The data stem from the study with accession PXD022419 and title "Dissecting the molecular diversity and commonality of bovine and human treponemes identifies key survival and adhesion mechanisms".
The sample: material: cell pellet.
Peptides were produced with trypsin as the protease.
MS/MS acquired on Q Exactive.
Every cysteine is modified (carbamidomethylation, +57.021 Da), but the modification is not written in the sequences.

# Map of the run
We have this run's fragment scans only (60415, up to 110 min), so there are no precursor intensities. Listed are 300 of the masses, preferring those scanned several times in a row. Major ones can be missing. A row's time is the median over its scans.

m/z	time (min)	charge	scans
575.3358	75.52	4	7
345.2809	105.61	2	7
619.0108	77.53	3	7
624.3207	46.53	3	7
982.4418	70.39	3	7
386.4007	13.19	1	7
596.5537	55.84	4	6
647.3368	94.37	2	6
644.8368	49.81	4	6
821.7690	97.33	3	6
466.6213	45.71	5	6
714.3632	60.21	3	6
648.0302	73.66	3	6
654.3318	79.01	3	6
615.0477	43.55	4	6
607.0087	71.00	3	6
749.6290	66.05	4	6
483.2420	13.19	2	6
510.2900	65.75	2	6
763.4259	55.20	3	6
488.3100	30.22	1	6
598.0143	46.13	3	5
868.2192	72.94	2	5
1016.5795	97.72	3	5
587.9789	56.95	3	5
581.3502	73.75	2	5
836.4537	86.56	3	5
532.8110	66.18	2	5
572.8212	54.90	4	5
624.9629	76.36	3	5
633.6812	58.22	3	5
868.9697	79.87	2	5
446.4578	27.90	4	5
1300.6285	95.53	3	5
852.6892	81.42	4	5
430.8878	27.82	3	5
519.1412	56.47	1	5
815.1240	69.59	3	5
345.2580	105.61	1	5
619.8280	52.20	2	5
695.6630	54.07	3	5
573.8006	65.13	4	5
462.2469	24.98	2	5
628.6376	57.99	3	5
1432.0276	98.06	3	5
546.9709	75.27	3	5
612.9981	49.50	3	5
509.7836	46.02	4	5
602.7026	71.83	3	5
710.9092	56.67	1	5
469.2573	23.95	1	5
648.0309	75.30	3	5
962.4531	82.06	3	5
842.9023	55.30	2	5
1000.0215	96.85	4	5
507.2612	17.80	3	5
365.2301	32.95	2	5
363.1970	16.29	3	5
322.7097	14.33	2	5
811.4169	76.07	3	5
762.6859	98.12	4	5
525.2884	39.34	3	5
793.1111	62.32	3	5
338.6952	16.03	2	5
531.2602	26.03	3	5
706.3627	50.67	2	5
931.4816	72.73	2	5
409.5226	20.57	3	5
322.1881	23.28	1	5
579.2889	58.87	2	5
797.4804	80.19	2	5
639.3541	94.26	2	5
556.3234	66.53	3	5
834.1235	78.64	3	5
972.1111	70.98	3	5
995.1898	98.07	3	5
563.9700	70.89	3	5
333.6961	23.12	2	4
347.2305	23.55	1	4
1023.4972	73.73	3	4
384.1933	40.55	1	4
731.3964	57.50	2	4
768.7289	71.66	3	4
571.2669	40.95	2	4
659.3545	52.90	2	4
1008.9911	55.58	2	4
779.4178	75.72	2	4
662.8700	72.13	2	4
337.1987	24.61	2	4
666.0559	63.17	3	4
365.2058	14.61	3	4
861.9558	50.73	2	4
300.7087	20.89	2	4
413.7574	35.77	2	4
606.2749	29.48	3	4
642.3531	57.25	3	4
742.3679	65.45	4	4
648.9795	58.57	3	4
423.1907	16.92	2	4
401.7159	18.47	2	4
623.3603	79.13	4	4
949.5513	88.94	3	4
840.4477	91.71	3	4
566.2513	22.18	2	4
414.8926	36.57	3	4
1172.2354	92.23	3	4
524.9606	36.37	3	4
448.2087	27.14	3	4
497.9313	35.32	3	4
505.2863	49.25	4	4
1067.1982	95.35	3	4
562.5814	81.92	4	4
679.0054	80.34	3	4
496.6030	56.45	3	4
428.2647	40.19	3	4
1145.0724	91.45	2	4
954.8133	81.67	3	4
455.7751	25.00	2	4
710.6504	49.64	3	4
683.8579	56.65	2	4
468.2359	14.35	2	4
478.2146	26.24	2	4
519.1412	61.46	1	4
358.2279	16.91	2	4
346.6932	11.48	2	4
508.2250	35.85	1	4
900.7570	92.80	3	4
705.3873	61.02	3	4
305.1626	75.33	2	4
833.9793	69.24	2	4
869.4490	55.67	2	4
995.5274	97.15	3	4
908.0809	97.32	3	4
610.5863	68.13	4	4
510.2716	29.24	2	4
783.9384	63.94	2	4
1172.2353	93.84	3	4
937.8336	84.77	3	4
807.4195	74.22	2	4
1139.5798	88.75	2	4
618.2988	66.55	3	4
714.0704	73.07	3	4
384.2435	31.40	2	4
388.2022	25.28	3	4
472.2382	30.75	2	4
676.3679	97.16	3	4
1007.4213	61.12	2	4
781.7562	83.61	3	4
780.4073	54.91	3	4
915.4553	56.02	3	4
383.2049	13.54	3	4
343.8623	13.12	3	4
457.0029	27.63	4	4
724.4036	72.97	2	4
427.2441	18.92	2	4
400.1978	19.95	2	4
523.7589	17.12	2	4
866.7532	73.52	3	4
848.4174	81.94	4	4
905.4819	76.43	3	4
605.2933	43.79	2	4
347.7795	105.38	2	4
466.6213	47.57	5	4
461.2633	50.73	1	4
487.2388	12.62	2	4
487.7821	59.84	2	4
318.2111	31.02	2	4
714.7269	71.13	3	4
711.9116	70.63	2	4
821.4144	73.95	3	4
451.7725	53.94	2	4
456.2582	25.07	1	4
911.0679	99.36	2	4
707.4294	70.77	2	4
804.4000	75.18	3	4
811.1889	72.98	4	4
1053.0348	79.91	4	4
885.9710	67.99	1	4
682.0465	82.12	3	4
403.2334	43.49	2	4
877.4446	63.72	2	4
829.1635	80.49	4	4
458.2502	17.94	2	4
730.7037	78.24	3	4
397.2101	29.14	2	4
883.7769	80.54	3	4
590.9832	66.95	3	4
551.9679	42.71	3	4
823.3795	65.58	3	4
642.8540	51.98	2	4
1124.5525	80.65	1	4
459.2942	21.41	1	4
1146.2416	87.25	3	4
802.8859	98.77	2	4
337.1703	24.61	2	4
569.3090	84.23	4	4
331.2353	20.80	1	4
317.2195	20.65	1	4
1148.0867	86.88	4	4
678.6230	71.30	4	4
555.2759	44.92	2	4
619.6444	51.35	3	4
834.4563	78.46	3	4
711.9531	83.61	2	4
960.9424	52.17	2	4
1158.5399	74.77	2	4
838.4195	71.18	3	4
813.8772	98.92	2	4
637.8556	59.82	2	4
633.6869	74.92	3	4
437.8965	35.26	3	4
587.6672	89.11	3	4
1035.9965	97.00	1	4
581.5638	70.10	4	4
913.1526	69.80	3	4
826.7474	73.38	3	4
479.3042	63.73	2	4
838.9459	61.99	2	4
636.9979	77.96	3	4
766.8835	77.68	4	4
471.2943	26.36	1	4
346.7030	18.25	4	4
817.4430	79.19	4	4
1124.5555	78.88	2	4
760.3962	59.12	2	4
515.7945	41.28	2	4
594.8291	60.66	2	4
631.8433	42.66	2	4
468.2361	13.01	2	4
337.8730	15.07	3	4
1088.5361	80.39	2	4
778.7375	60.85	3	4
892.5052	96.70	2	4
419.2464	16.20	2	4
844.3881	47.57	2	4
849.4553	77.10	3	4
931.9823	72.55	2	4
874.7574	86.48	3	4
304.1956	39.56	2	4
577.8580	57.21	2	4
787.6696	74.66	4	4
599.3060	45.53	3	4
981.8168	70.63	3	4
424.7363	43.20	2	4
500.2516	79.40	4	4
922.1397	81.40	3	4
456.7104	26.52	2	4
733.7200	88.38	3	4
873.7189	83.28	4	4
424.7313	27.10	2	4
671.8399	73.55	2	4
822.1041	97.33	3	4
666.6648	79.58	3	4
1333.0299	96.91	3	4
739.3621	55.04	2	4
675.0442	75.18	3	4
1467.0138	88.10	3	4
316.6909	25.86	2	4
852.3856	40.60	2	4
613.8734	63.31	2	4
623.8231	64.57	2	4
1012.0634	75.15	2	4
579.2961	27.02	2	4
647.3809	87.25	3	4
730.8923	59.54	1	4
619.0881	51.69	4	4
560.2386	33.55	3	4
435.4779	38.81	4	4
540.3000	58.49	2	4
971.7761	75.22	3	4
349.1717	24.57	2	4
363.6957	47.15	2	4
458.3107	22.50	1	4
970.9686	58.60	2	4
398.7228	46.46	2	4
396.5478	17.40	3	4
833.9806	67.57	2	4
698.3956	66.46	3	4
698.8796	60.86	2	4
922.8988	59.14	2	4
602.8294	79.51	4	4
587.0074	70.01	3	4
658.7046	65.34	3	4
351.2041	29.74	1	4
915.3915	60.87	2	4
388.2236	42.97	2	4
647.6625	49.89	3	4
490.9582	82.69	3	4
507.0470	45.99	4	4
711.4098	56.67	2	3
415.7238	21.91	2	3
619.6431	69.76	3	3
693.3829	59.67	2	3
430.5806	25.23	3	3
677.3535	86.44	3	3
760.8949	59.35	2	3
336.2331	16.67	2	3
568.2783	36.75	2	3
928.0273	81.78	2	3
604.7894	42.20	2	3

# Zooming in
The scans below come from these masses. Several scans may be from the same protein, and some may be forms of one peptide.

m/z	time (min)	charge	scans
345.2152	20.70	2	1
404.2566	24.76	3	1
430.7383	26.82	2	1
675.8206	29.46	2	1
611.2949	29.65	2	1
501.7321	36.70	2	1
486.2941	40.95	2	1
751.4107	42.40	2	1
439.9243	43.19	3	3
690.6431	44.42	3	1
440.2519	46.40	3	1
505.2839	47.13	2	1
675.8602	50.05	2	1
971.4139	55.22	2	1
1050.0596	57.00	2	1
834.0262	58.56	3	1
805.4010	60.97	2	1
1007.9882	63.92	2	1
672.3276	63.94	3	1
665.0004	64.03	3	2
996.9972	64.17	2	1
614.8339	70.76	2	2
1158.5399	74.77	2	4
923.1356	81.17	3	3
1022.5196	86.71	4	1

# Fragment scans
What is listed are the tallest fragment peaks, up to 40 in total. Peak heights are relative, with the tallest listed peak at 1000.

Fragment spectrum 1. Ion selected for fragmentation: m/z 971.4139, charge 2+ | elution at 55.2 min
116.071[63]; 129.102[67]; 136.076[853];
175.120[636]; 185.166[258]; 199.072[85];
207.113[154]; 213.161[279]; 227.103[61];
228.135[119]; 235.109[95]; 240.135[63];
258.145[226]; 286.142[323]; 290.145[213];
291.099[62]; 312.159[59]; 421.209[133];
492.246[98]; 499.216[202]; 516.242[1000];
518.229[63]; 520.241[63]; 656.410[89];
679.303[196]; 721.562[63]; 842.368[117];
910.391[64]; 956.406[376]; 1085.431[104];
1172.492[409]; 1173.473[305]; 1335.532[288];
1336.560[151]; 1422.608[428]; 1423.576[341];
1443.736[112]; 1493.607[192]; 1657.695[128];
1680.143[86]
Peak identities: 136.076 -> immonium Y, 175.120 -> y1, 207.113 -> int. YA-CO, 227.103 -> int. PE, 235.109 -> int. YA, 258.145 -> a3, 286.142 -> b3, 290.145 -> y2, 492.246 -> a5, 499.216 -> y4-NH3, 516.242 -> y4, 520.241 -> b5, 679.303 -> y5, 842.368 -> y6, 956.406 -> y7, 1172.492 -> y9, 1335.532 -> y10, 1422.608 -> y11, 1493.607 -> y12
Match: N[Deamidated]GIYASYSENYYPEDR
Confidence: good, 90%

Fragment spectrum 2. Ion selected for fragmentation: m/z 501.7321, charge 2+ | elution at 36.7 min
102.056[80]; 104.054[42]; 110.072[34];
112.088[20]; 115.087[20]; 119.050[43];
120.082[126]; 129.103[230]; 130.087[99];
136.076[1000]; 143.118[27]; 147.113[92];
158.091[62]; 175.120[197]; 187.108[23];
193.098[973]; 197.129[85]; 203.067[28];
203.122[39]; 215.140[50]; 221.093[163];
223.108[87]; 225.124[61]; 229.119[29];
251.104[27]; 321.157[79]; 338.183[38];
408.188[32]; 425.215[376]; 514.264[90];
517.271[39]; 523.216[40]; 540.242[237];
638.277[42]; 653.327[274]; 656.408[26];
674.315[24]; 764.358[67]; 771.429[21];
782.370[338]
Peak identities: 102.056 -> immonium E, 112.088 -> immonium R-NH3, 136.076 -> immonium Y, 158.091 -> y1-NH3, 175.120 -> y1, 193.098 -> a2, 203.067 -> int. DS, 221.093 -> b2, 223.108 -> int. SY-CO, 229.119 -> int. LD, 251.104 -> int. SY, 321.157 -> y2-NH3, 338.183 -> y2, 408.188 -> y3-NH3, 425.215 -> y3, 523.216 -> y4-NH3, 540.242 -> y4, 653.327 -> y5, 764.358 -> y6-H2O, 782.370 -> y6
Match: GYELDSYR
Confidence: firm, 99%

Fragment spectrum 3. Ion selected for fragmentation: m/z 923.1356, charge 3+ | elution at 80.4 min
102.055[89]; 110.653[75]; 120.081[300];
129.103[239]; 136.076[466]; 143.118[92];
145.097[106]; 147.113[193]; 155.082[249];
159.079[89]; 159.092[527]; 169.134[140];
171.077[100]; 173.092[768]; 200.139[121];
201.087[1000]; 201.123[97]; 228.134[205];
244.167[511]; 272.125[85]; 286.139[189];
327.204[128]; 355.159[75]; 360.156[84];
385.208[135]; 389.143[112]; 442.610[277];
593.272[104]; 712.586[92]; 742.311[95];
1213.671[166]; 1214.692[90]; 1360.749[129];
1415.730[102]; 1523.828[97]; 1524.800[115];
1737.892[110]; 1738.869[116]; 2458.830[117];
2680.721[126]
Peak identities: 102.055 -> immonium E, 120.081 -> immonium F, 129.103 -> y1-H2O, 136.076 -> immonium Y, 147.113 -> y1, 159.092 -> immonium W, 173.092 -> a2, 201.087 -> b2, 244.167 -> y2, 272.125 -> b3, 286.139 -> int. GID, 355.159 -> b4-H2O, 385.208 -> int. VGID, 389.143 -> int. SDW, 1213.671 -> y10, 1360.749 -> y11, 1523.828 -> y12, 1737.892 -> y14
Match: AEATSDWVGIDVYFSEEEIRLLPK
Confidence: good, 90%

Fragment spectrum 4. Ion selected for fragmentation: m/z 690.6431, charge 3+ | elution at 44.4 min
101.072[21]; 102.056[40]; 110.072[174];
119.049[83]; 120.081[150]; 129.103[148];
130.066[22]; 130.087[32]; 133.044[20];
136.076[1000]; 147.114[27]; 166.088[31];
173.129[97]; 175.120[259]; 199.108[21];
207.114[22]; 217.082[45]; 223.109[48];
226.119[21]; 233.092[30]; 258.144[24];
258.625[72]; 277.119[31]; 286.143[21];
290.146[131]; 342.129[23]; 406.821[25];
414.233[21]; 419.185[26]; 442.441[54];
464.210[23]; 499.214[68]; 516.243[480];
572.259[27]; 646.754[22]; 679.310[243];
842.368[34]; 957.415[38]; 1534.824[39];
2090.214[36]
Relative to scan 1, the neutral mass is about 128.09 Da heavier. Shared peaks include that scan's y1, y2, y4, y5 and y6. Shifted by that mass: scan 1's b3 to 414.233 (b4 here).
Peak identities: 102.056 -> immonium E, 136.076 -> immonium Y, 175.120 -> y1, 199.108 -> b4-NH3^2, 217.082 -> int. SE, 226.119 -> b2-H2O, 258.625 -> y4^2, 286.143 -> int. N[Deamidated]GI, 290.146 -> y2, 342.129 -> int. PED, 414.233 -> b4, 419.185 -> y3, 499.214 -> y4-NH3, 516.243 -> y4, 679.310 -> y5, 842.368 -> y6
Match: KN[Deamidated]GIYASYSENYYPEDR
Confidence: good, 85%
Other possibilities: another sequence or form [speculative, 15%]

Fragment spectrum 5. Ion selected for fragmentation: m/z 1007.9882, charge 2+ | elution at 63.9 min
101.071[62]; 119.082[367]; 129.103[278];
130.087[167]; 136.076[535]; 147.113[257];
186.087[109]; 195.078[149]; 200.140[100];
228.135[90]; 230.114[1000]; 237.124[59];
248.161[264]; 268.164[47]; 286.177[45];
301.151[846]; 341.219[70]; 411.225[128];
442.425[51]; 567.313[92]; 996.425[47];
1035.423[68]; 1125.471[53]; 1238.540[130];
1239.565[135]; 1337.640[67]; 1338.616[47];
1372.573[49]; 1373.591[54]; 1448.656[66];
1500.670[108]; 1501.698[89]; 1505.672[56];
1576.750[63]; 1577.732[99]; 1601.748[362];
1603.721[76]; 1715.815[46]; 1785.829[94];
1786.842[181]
Peak identities: 101.071 -> immonium Q, 129.103 -> y1-H2O, 130.087 -> y1-NH3, 136.076 -> immonium Y, 147.113 -> y1, 230.114 -> b2, 248.161 -> y2, 268.164 -> int. AIT-H2O, 286.177 -> int. AIT, 301.151 -> b3, 411.225 -> y3, 567.313 -> y5, 996.425 -> y8, 1125.471 -> y9, 1238.540 -> y10, 1337.640 -> y11, 1448.656 -> b12, 1500.670 -> y12, 1505.672 -> b13, 1601.748 -> y13
Match: TQAITYVLEYEDGVYTK + a sodium ion in place of a proton (+21.982 Da) (site open)
Confidence: good, 90%

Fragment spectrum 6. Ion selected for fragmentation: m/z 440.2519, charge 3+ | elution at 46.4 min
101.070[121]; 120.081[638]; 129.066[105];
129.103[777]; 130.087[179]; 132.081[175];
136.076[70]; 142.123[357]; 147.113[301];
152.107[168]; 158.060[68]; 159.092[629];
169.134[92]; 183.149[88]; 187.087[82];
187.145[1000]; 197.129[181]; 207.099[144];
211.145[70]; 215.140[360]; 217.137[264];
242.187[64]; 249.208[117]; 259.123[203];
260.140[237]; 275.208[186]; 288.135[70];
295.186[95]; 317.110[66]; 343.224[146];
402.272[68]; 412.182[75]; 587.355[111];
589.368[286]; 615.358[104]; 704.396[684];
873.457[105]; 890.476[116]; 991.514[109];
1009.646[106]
Peak identities: 129.103 -> y1-H2O, 130.087 -> y1-NH3, 147.113 -> y1, 159.092 -> immonium W, 187.145 -> a2, 197.129 -> b2-H2O, 215.140 -> b2, 242.187 -> int. LK, 260.140 -> int. TW-CO, 275.208 -> y2, 288.135 -> int. TW, 295.186 -> y6^2, 317.110 -> int. N[Deamidated]GGS, 589.368 -> y6, 704.396 -> y7, 890.476 -> y8, 991.514 -> y9
Match: LTLTWN[Deamidated]GGSLKK
Confidence: firm, 99%

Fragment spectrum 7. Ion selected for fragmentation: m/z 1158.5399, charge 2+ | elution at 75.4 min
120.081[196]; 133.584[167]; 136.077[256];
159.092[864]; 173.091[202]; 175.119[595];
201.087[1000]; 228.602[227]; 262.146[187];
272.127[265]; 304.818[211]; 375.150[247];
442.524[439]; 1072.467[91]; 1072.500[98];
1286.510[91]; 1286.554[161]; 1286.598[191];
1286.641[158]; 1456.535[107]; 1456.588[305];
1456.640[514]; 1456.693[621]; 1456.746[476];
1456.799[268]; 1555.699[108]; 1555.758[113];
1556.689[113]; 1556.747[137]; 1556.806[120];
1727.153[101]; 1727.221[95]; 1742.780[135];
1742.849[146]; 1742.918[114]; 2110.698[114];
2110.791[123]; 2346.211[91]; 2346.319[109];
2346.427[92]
Against scan 3, the neutral mass is about 451.32 Da lighter. The peaks in common include that scan's b2 and b3. Moved by the same mass: scan 3's y12 to 1072.500 (y8 here), y14 to 1286.598 (y10 here).
Peak identities: 120.081 -> immonium F, 136.077 -> immonium Y, 159.092 -> immonium W, 173.091 -> a2, 175.119 -> y1, 201.087 -> b2, 272.127 -> b3, 375.150 -> int. ATSD, 1072.500 -> y8, 1286.598 -> y10, 1456.693 -> y12, 1555.758 -> y13
Match: AEATSDWVGIDVYFSEEEIR
Confidence: good, 90%

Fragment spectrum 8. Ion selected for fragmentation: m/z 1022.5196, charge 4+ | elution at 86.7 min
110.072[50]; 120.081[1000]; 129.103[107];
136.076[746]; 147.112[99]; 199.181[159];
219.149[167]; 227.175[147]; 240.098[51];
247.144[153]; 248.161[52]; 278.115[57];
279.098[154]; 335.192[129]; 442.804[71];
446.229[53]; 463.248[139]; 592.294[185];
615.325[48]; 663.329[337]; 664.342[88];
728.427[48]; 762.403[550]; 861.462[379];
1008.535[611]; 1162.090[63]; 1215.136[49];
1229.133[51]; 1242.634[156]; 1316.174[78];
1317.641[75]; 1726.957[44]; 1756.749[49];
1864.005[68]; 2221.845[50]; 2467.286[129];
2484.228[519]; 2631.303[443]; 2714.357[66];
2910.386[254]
Peak identities: 110.072 -> immonium H, 120.081 -> immonium F, 129.103 -> y1-H2O, 136.076 -> immonium Y, 147.112 -> y1, 199.181 -> a2, 219.149 -> int. VF-CO, 227.175 -> b2, 247.144 -> int. VF, 248.161 -> y2, 279.098 -> int. YD, 335.192 -> y3, 446.229 -> y4-NH3, 463.248 -> y4, 592.294 -> y5, 615.325 -> b6, 663.329 -> y6, 728.427 -> b7, 762.403 -> y7, 861.462 -> y8, 1008.535 -> y9, 1162.090 -> b21-NH3^2, 1242.634 -> b23^2, 1316.174 -> b24^2, 1726.957 -> b16, 1864.005 -> b17, 2484.228 -> b23, 2631.303 -> b24
Match: LLETTGLIDKLTDLEAHPESYSGFYDAVFVVAEQSTK
Confidence: good, 90%

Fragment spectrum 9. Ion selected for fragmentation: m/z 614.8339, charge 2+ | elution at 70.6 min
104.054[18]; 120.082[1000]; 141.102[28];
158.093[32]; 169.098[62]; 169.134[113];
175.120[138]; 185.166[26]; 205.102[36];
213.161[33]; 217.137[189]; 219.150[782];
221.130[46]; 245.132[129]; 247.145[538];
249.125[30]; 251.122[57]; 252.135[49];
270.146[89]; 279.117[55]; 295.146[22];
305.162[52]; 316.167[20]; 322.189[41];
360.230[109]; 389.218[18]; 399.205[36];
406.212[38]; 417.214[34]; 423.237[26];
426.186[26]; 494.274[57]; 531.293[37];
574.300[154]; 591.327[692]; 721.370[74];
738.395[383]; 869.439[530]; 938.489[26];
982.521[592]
Peak identities: 104.054 -> immonium M, 120.082 -> immonium F, 141.102 -> int. PA-CO, 158.093 -> y1-NH3, 169.098 -> int. PA, 175.120 -> y1, 185.166 -> int. VI-CO, 213.161 -> int. VI, 217.137 -> int. IM-CO, 219.150 -> a2, 221.130 -> int. TF-CO, 245.132 -> int. IM, 247.145 -> b2, 249.125 -> int. TF, 251.122 -> int. MF-CO, 252.135 -> int. PAT-H2O, 270.146 -> int. PAT, 279.117 -> int. MF, 305.162 -> y2-NH3, 316.167 -> int. FPA, 322.189 -> y2, 360.230 -> b3, 406.212 -> y3-NH3, 417.214 -> int. FPAT, 423.237 -> y3, 494.274 -> y4, 574.300 -> y5-NH3, 591.327 -> y5, 721.370 -> y6-NH3, 738.395 -> y6, 869.439 -> y7, 982.521 -> y8
Match: FVIMFPATFR
Confidence: firm, 99%

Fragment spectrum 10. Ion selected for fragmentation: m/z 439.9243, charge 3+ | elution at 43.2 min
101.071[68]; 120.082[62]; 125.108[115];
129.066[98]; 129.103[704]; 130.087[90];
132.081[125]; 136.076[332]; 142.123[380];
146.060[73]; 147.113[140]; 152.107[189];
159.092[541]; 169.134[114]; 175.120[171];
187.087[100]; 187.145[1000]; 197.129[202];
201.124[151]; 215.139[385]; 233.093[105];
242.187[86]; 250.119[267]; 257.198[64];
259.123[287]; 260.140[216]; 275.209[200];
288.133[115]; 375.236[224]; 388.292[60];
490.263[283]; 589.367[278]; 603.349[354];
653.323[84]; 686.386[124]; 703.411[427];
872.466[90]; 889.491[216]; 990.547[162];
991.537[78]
Compared with scan 6, this peptide measures about 0.98 Da lighter. Recurring here: scan 6's b2, y1, y2 and y6. Shifted by that mass: scan 6's y7 to 703.411, y8 to 889.491, y9 to 990.547.
Peak identities: 129.103 -> y1-H2O, 130.087 -> y1-NH3, 147.113 -> y1, 159.092 -> immonium W, 187.145 -> a2, 197.129 -> b2-H2O, 201.124 -> int. SL, 215.139 -> b2, 242.187 -> int. LK, 257.198 -> y2-H2O, 260.140 -> int. TW-CO, 275.209 -> y2, 288.133 -> int. TW, 388.292 -> y3, 589.367 -> y6, 686.386 -> y7-NH3, 703.411 -> y7, 872.466 -> y8-NH3, 889.491 -> y8, 990.547 -> y9
Match: LTLTWNGGSLKK
Confidence: firm, 99%

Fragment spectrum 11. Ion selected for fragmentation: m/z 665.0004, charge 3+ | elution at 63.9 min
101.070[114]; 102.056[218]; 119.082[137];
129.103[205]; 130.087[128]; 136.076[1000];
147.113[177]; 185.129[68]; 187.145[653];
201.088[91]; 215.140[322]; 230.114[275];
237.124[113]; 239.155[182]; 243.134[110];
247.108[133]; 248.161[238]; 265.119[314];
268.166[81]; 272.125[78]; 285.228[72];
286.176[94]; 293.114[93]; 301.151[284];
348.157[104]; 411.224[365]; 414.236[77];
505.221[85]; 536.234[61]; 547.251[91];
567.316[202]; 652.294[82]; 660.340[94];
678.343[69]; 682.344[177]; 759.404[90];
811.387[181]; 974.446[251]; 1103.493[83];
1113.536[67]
Relative to scan 5, this peptide measures about 21.98 Da lighter. Recurring here: scan 5's b2, b3, y1, y2, y3 and y5. Moved by the same mass: scan 5's y8 to 974.446, y9 to 1103.493.
Peak identities: 101.070 -> immonium Q, 102.056 -> immonium E, 129.103 -> y1-H2O, 130.087 -> y1-NH3, 136.076 -> immonium Y, 147.113 -> y1, 185.129 -> int. AI, 187.145 -> int. IT-CO, 215.140 -> int. IT, 230.114 -> b2, 237.124 -> int. TY-CO, 243.134 -> int. LE, 247.108 -> int. TY-H2O, 248.161 -> y2, 265.119 -> int. TY, 268.166 -> int. AIT-H2O, 272.125 -> int. DGV, 286.176 -> int. AIT, 293.114 -> int. EY, 301.151 -> b3, 411.224 -> y3, 414.236 -> b4, 567.316 -> y5, 660.340 -> b6-H2O, 678.343 -> b6, 682.344 -> y6, 759.404 -> b7-H2O, 811.387 -> y7, 974.446 -> y8, 1103.493 -> y9
Match: TQAITYVLEYEDGVYTK
Confidence: firm, 99%

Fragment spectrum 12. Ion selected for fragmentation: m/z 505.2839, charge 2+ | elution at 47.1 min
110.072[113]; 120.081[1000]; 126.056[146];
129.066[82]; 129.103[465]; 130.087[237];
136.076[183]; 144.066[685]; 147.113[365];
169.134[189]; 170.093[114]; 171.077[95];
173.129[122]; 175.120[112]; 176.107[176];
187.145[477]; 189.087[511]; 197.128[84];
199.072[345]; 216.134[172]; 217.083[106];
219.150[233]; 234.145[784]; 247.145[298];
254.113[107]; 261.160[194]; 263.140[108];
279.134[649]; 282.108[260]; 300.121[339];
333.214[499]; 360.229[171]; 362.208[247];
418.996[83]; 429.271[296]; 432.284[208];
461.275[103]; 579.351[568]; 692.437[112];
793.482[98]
Peak identities: 120.081 -> immonium F, 129.103 -> y1-H2O, 130.087 -> y1-NH3, 147.113 -> y1, 189.087 -> a2, 199.072 -> b2-H2O, 216.134 -> y2-H2O, 217.083 -> b2, 219.150 -> int. FV-CO, 234.145 -> y2, 247.145 -> int. FV, 261.160 -> int. IF, 300.121 -> b3-H2O, 333.214 -> y3, 360.229 -> int. IFV, 362.208 -> int. TIF, 432.284 -> y4, 461.275 -> int. TIFV, 579.351 -> y5, 692.437 -> y6, 793.482 -> y7
Match: DTTIFVVSK
Confidence: firm, 99%

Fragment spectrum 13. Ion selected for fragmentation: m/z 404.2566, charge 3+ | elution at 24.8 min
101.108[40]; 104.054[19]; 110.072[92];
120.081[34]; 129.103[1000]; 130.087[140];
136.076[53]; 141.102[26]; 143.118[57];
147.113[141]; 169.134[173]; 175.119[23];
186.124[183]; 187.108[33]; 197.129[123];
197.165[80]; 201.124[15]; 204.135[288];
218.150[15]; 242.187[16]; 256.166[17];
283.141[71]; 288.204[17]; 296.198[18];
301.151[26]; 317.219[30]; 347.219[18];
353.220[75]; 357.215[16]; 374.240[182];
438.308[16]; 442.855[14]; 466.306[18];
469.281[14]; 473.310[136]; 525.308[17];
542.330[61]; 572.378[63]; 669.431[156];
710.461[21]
Peak identities: 101.108 -> a1, 129.103 -> y1-H2O, 130.087 -> y1-NH3, 147.113 -> y1, 186.124 -> y2-H2O, 187.108 -> y2-NH3, 204.135 -> y2, 242.187 -> b2, 256.166 -> int. VVG, 296.198 -> int. PVV, 301.151 -> int. DGK, 317.219 -> y3, 353.220 -> int. PVVG, 357.215 -> b3, 374.240 -> y4, 466.306 -> int. PVVGI, 473.310 -> y5, 525.308 -> b5-NH3, 542.330 -> b5, 572.378 -> y6, 669.431 -> y7
Match: KIDGKPVVGIGK
Confidence: firm, 99%

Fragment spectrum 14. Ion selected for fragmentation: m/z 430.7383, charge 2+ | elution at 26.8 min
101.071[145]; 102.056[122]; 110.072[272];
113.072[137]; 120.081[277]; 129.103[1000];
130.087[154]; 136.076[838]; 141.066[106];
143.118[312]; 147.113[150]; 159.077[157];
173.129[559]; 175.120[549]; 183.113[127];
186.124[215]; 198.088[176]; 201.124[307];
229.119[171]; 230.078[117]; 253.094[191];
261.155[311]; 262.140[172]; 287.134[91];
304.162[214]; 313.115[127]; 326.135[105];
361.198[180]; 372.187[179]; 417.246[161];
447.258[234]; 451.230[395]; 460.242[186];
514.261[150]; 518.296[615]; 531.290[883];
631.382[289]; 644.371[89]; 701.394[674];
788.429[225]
Peak identities: 102.056 -> immonium E, 141.066 -> b2-H2O, 159.077 -> b2, 175.120 -> y1, 198.088 -> b3-H2O, 287.134 -> y2-NH3, 304.162 -> y2, 372.187 -> int. SGIN, 417.246 -> y3, 514.261 -> y4-NH3, 531.290 -> y4, 644.371 -> y5, 701.394 -> y6, 788.429 -> y7
Match: ASGINIER via the M+1 peak
Confidence: firm, 99%

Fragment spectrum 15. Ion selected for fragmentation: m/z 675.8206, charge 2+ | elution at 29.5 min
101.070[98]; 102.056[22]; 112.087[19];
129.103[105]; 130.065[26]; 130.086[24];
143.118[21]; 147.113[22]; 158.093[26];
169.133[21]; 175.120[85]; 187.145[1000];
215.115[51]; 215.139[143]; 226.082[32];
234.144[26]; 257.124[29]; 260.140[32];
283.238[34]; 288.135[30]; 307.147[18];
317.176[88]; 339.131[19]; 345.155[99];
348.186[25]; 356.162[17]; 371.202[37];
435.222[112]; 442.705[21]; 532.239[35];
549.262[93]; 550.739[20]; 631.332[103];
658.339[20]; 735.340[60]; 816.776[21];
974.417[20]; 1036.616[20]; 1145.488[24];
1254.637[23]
Peak identities: 102.056 -> immonium E, 129.103 -> y1-H2O, 130.086 -> y1-NH3, 147.113 -> y1, 187.145 -> a2, 215.139 -> b2, 234.144 -> y2, 260.140 -> int. TW-CO, 288.135 -> int. TW, 345.155 -> int. GTW, 348.186 -> y3, 435.222 -> y4, 532.239 -> y5-NH3, 549.262 -> y5, 735.340 -> y6
Match: TIENGTWNSNSK
Confidence: firm, 99%

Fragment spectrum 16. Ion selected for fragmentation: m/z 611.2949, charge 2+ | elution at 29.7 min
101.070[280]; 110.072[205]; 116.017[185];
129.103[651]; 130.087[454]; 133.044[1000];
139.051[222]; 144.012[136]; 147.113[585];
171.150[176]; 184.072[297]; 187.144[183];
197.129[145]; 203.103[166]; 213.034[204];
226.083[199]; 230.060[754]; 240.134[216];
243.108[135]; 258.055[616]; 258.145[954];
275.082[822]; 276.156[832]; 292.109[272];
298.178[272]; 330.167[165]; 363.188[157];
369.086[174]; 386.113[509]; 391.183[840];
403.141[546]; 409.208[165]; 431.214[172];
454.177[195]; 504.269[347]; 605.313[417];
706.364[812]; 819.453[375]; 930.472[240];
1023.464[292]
Peak identities: 101.070 -> immonium Q, 129.103 -> y1-H2O, 130.087 -> y1-NH3, 133.044 -> a1, 147.113 -> y1, 203.103 -> int. TT, 243.108 -> int. NQ, 258.055 -> b2-NH3, 258.145 -> y2-H2O, 275.082 -> b2, 276.156 -> y2, 330.167 -> int. TID, 386.113 -> b3-NH3, 391.183 -> y3, 403.141 -> b3, 431.214 -> int. TTID, 504.269 -> y4, 605.313 -> y5, 706.364 -> y6, 819.453 -> y7, 930.472 -> y8-NH3
Match: CNQLTTIDEK
Confidence: firm, 99%

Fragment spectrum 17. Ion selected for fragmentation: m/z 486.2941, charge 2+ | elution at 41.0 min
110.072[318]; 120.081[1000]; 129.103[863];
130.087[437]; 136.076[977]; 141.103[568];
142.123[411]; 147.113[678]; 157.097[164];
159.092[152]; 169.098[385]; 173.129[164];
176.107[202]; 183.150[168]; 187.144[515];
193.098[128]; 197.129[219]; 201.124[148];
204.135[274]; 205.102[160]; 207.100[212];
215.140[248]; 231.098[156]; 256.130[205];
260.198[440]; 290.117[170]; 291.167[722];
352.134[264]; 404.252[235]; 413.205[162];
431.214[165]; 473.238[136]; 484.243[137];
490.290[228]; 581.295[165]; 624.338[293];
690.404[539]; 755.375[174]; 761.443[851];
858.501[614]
Peak identities: 129.103 -> y1-H2O, 130.087 -> y1-NH3, 147.113 -> y1, 183.150 -> a2, 256.130 -> int. PAS, 260.198 -> y2, 431.214 -> int. SITE, 490.290 -> y4, 690.404 -> y6, 761.443 -> y7, 858.501 -> y8
Match: LPASITEIK
Confidence: firm, 99%
Probable second peptide in the scan: ITMGYLSGK (2+), giving 204.135 -> y2, 215.140 -> b2, 291.167 -> y3, 404.252 -> y4, 624.338 -> y6, 755.375 -> y7

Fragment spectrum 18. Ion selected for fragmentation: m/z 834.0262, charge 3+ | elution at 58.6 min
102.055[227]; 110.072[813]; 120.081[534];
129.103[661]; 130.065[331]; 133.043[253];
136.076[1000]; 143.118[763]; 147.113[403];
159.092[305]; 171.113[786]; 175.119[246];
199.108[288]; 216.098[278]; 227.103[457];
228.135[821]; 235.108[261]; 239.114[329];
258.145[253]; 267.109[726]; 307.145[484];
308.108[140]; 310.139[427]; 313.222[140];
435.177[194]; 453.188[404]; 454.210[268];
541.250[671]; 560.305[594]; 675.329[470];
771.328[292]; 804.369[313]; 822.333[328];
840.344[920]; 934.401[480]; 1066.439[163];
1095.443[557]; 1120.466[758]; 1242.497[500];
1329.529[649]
Peak identities: 102.055 -> immonium E, 110.072 -> immonium H, 120.081 -> immonium F, 129.103 -> y1-H2O, 133.043 -> immonium C(cam), 136.076 -> immonium Y, 147.113 -> y1, 159.092 -> immonium W, 199.108 -> int. PE-CO, 216.098 -> int. TN, 227.103 -> int. PE, 235.108 -> int. SF, 239.114 -> a2, 267.109 -> b2, 307.145 -> y2, 308.108 -> int. FC, 435.177 -> b3-H2O, 453.188 -> b3, 454.210 -> y3, 541.250 -> y4, 771.328 -> y6, 822.333 -> b6-H2O, 840.344 -> b6, 934.401 -> y7, 1066.439 -> b8, 1120.466 -> y9
Match: HEWWSNPETNVGEYTESFCK
Confidence: firm, 99%

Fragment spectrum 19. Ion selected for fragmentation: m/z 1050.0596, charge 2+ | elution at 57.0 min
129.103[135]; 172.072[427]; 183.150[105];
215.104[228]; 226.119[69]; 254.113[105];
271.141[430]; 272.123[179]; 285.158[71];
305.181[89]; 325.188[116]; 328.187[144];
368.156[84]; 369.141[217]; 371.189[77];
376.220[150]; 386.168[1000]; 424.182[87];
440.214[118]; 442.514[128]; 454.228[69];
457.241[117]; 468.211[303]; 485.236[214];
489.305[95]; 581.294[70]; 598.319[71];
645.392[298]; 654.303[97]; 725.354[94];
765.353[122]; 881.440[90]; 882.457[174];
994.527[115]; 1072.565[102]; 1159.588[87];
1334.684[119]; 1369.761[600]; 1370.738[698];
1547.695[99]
Peak identities: -
Match: unknown
Several fragments fit a peptide of similar m/z: NGVDVIMPISGGANQGVIASAK (2+), giving 172.072 -> b2, 271.141 -> b3, 305.181 -> y3, 376.220 -> y4, 386.168 -> b4, 485.236 -> b5, 489.305 -> y5, 598.319 -> b6, 645.392 -> y7

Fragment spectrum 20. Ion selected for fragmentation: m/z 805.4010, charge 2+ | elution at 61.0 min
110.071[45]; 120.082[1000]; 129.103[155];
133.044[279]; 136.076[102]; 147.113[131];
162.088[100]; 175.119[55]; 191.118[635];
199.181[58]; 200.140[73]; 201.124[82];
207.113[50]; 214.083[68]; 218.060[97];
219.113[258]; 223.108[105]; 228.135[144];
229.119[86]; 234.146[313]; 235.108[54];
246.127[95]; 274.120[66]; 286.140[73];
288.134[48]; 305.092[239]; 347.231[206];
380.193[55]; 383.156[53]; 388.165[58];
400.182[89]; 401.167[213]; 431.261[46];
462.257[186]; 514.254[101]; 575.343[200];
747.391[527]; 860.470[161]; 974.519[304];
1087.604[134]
Peak identities: 120.082 -> immonium F, 129.103 -> y1-H2O, 133.044 -> immonium C(cam), 147.113 -> y1, 191.118 -> a2, 200.140 -> int. IN-CO, 201.124 -> int. LS, 207.113 -> int. FS-CO, 218.060 -> int. GC, 219.113 -> b2, 228.135 -> int. IN, 229.119 -> int. DI, 234.146 -> y2, 235.108 -> int. FS, 286.140 -> int. IGD, 288.134 -> b3-H2O, 305.092 -> int. SGC, 347.231 -> y3, 388.165 -> int. CIN, 400.182 -> int. NIGD, 401.167 -> int. GDID, 462.257 -> y4, 575.343 -> y5, 747.391 -> y7, 860.470 -> y8, 974.519 -> y9, 1087.604 -> y10
Match: AFSGCINIGDIDLSK
Confidence: firm, 99%

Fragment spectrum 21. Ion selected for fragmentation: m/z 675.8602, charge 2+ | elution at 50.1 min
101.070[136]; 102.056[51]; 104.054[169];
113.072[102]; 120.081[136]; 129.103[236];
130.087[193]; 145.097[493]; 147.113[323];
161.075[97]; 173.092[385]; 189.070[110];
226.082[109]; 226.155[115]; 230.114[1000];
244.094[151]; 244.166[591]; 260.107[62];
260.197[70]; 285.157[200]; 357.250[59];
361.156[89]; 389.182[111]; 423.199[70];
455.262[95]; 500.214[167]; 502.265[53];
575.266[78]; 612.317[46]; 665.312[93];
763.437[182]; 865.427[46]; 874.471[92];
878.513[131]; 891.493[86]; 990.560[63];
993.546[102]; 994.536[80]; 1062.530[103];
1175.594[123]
Peak identities: 101.070 -> immonium Q, 104.054 -> immonium M, 120.081 -> immonium F, 129.103 -> y1-H2O, 130.087 -> y1-NH3, 145.097 -> a2, 147.113 -> y1, 161.075 -> int. GM-CO, 173.092 -> b2, 189.070 -> int. GM, 226.155 -> y2-H2O, 230.114 -> b3, 244.166 -> y2, 260.107 -> int. AGM, 285.157 -> int. VQG, 357.250 -> y3, 361.156 -> b4, 763.437 -> y7, 874.471 -> y8-NH3, 891.493 -> y8, 990.560 -> y9
Match: TAGMVQGTFTLPK
Confidence: firm, 99%

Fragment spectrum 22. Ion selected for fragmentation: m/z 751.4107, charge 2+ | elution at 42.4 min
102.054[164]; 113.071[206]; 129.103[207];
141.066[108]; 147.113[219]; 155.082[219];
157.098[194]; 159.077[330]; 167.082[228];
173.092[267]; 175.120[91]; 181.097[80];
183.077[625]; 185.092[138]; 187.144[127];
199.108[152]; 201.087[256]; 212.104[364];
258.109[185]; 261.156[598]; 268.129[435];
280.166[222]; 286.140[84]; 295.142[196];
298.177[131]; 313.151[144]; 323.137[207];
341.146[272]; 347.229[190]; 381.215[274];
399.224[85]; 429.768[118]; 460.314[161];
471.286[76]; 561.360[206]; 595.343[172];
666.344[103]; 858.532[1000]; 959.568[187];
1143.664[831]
Peak identities: 102.054 -> a1, 129.103 -> y1-H2O, 141.066 -> int. GT-H2O, 147.113 -> y1, 157.098 -> int. PS-CO, 159.077 -> int. GT, 167.082 -> int. PS-H2O, 173.092 -> a2, 181.097 -> int. TP-H2O, 183.077 -> b2-H2O, 185.092 -> int. PS, 199.108 -> int. TP, 201.087 -> b2, 258.109 -> b3, 268.129 -> int. TPS-H2O, 280.166 -> int. PTV-H2O, 286.140 -> int. TPS, 298.177 -> int. PTV, 341.146 -> b4-H2O, 347.229 -> y3, 399.224 -> int. TPTV, 429.768 -> y8^2, 460.314 -> y4, 471.286 -> y9-H2O^2, 561.360 -> y5, 858.532 -> y8, 1143.664 -> y11
Match: EAGTPSTPTVTITVK
Confidence: firm, 99%

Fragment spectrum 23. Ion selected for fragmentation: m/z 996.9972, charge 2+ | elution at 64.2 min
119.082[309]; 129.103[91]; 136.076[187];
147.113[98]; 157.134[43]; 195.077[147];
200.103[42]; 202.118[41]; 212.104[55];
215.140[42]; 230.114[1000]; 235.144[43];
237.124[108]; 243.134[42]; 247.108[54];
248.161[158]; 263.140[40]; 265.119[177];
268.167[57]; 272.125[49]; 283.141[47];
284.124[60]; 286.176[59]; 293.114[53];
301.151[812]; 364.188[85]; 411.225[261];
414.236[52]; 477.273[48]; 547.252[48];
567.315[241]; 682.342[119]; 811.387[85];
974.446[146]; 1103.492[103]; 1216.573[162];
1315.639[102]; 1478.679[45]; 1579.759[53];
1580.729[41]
Same neutral mass as scan 11, in a different charge state and at about the same time. Recurring here: scan 11's y1, y2, y3, y5, y6, y7, y8 and y9.
Peak identities: 129.103 -> y1-H2O, 136.076 -> immonium Y, 147.113 -> y1, 200.103 -> int. QA, 202.118 -> a2, 212.104 -> b2-H2O, 215.140 -> int. IT, 230.114 -> b2, 235.144 -> int. YV-CO, 237.124 -> int. TY-CO, 243.134 -> int. LE, 247.108 -> int. TY-H2O, 248.161 -> y2, 263.140 -> int. YV, 265.119 -> int. TY, 268.167 -> int. AIT-H2O, 272.125 -> int. DGV, 283.141 -> b3-H2O, 284.124 -> b3-NH3, 286.176 -> int. AIT, 293.114 -> int. EY, 301.151 -> b3, 364.188 -> int. TYV, 411.225 -> y3, 414.236 -> b4, 477.273 -> int. ITYV, 567.315 -> y5, 682.342 -> y6, 811.387 -> y7, 974.446 -> y8, 1103.492 -> y9, 1216.573 -> y10, 1315.639 -> y11, 1579.759 -> y13
Match: TQAITYVLEYEDGVYTK
Confidence: firm, 99%

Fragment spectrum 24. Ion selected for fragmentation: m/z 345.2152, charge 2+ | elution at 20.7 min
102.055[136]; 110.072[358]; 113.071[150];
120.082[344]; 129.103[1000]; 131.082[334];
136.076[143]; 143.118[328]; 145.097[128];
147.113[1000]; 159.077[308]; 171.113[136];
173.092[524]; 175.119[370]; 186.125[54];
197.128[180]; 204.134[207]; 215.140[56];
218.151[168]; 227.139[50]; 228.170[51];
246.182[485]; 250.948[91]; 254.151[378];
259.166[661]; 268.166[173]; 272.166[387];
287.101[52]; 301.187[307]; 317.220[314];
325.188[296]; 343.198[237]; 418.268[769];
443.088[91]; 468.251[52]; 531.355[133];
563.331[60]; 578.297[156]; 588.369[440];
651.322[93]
Peak identities: 129.103 -> y1-H2O, 131.082 -> a2, 143.118 -> int. GI-CO, 145.097 -> int. TA-CO, 147.113 -> y1, 159.077 -> b2, 171.113 -> int. GI, 173.092 -> int. TA, 197.128 -> int. IT-H2O, 215.140 -> int. IT, 228.170 -> y2-H2O, 246.182 -> y2, 254.151 -> b3-H2O, 317.220 -> y3, 343.198 -> int. GITA, 418.268 -> y4, 531.355 -> y5, 588.369 -> y6
Match: TGITAVK
Confidence: firm, 99%

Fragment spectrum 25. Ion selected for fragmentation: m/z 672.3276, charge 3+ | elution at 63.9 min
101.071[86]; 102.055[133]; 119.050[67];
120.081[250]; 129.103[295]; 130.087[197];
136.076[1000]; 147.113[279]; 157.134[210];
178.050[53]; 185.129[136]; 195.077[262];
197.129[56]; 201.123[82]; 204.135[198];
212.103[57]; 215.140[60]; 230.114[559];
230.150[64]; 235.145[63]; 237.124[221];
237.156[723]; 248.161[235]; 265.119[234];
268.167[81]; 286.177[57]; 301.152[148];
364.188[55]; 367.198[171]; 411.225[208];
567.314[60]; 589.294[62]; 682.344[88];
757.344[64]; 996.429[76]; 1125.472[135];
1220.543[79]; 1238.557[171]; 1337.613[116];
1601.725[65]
The same neutral mass as scan 5, in a different charge state and at about the same time. Recurring here: that scan's y1, y2, y3, y5, y8, y9, y10 and y13.
Peak identities: 101.071 -> immonium Q, 102.055 -> immonium E, 129.103 -> y1-H2O, 130.087 -> y1-NH3, 136.076 -> immonium Y, 147.113 -> y1, 157.134 -> int. AI-CO, 185.129 -> int. AI, 197.129 -> int. IT-H2O, 212.103 -> b2-H2O, 215.140 -> int. IT, 230.114 -> b2, 230.150 -> y2-H2O, 237.124 -> int. TY-CO, 248.161 -> y2, 265.119 -> int. TY, 268.167 -> int. AIT-H2O, 286.177 -> int. AIT, 301.152 -> b3, 364.188 -> int. TYV, 411.225 -> y3, 567.314 -> y5, 682.344 -> y6, 996.429 -> y8, 1125.472 -> y9, 1220.543 -> y10-H2O, 1238.557 -> y10, 1601.725 -> y13
Match: TQAITYVLEYEDGVYTK plus a sodium ion in place of a proton (+21.982 Da), site not determined
Confidence: good, 90%

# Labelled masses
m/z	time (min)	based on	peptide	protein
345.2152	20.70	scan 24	TGITAVK	Leucine-rich repeat domain-containing protein (A0A0B7GZZ6)
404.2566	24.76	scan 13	KIDGKPVVGIGK	a variant or close relative of Leucine-rich repeat domain-containing protein (A0A0B7GZZ6)
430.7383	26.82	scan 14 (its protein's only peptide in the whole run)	ASGINIER via the M+1 peak	ABC transporter permease (A0A0B7GTR7) (rests on one peptide)
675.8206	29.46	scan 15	TIENGTWNSNSK	Leucine-rich repeat domain-containing protein (A0A0B7GZZ6)
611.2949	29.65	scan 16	CNQLTTIDEK	Leucine-rich repeat domain-containing protein (A0A0B7GZZ6)
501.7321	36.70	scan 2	GYELDSYR	Leucine-rich repeat domain-containing protein (A0A0B7GZZ6)
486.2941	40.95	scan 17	LPASITEIK	Leucine-rich repeat domain-containing protein (A0A0B7GZZ6)
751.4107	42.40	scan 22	EAGTPSTPTVTITVK	Leucine-rich repeat domain-containing protein (A0A0B7GZZ6)
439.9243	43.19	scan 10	LTLTWNGGSLKK	Uncharacterized protein (A0A0B7GV42)
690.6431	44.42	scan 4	KN[Deamidated]GIYASYSENYYPEDR	Leucine-rich repeat domain-containing protein (A0A0B7GZZ6)
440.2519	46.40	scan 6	LTLTWN[Deamidated]GGSLKK	Uncharacterized protein (A0A0B7GV42)
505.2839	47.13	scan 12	DTTIFVVSK	Leucine-rich repeat domain-containing protein (A0A0B7GZZ6)
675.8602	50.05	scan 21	TAGMVQGTFTLPK	Uncharacterized protein (A0A0B7GV42)
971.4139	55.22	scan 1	N[Deamidated]GIYASYSENYYPEDR	Leucine-rich repeat domain-containing protein (A0A0B7GZZ6)
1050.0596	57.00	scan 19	not assigned	-
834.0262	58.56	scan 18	HEWWSNPETNVGEYTESFCK	Leucine-rich repeat domain-containing protein (A0A0B7GZZ6)
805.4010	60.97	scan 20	AFSGCINIGDIDLSK	Leucine-rich repeat domain-containing protein (A0A0B7GZZ6)
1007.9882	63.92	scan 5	TQAITYVLEYEDGVYTK with a sodium ion in place of a proton (+21.982 Da); the site is not settled	Uncharacterized protein (A0A0B7GV42)
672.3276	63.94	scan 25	TQAITYVLEYEDGVYTK, carrying a sodium ion in place of a proton (+21.982 Da) at an undetermined site	Uncharacterized protein (A0A0B7GV42)
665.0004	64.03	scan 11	TQAITYVLEYEDGVYTK	Uncharacterized protein (A0A0B7GV42)
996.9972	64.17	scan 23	TQAITYVLEYEDGVYTK	Uncharacterized protein (A0A0B7GV42)
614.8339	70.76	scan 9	FVIMFPATFR	Uncharacterized protein (A0A0B7GV42)
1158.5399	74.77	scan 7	AEATSDWVGIDVYFSEEEIR	Uncharacterized protein (A0A0B7GV42)
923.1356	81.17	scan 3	AEATSDWVGIDVYFSEEEIRLLPK	Uncharacterized protein (A0A0B7GV42)
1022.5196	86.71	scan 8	LLETTGLIDKLTDLEAHPESYSGFYDAVFVVAEQSTK	Uncharacterized protein (A0A0B7GV42)

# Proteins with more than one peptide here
- Scans 1, 2, 4, 12, 13, 15, 16, 17, 18, 20, 22 and 24: 12 peptides of Leucine-rich repeat domain-containing protein (TPHV1_40043, A0A0B7GZZ6, Treponema phagedenis) or of its close relatives.
- Scans 3, 5, 6, 7, 8, 9, 10, 11, 21, 23 and 25: 7 peptides of Uncharacterized protein (TPHV1_310012, A0A0B7GV42, Treponema phagedenis). These scans cover residues 60-72, 81-90, 104-115 and 118-195 of its 198 residues.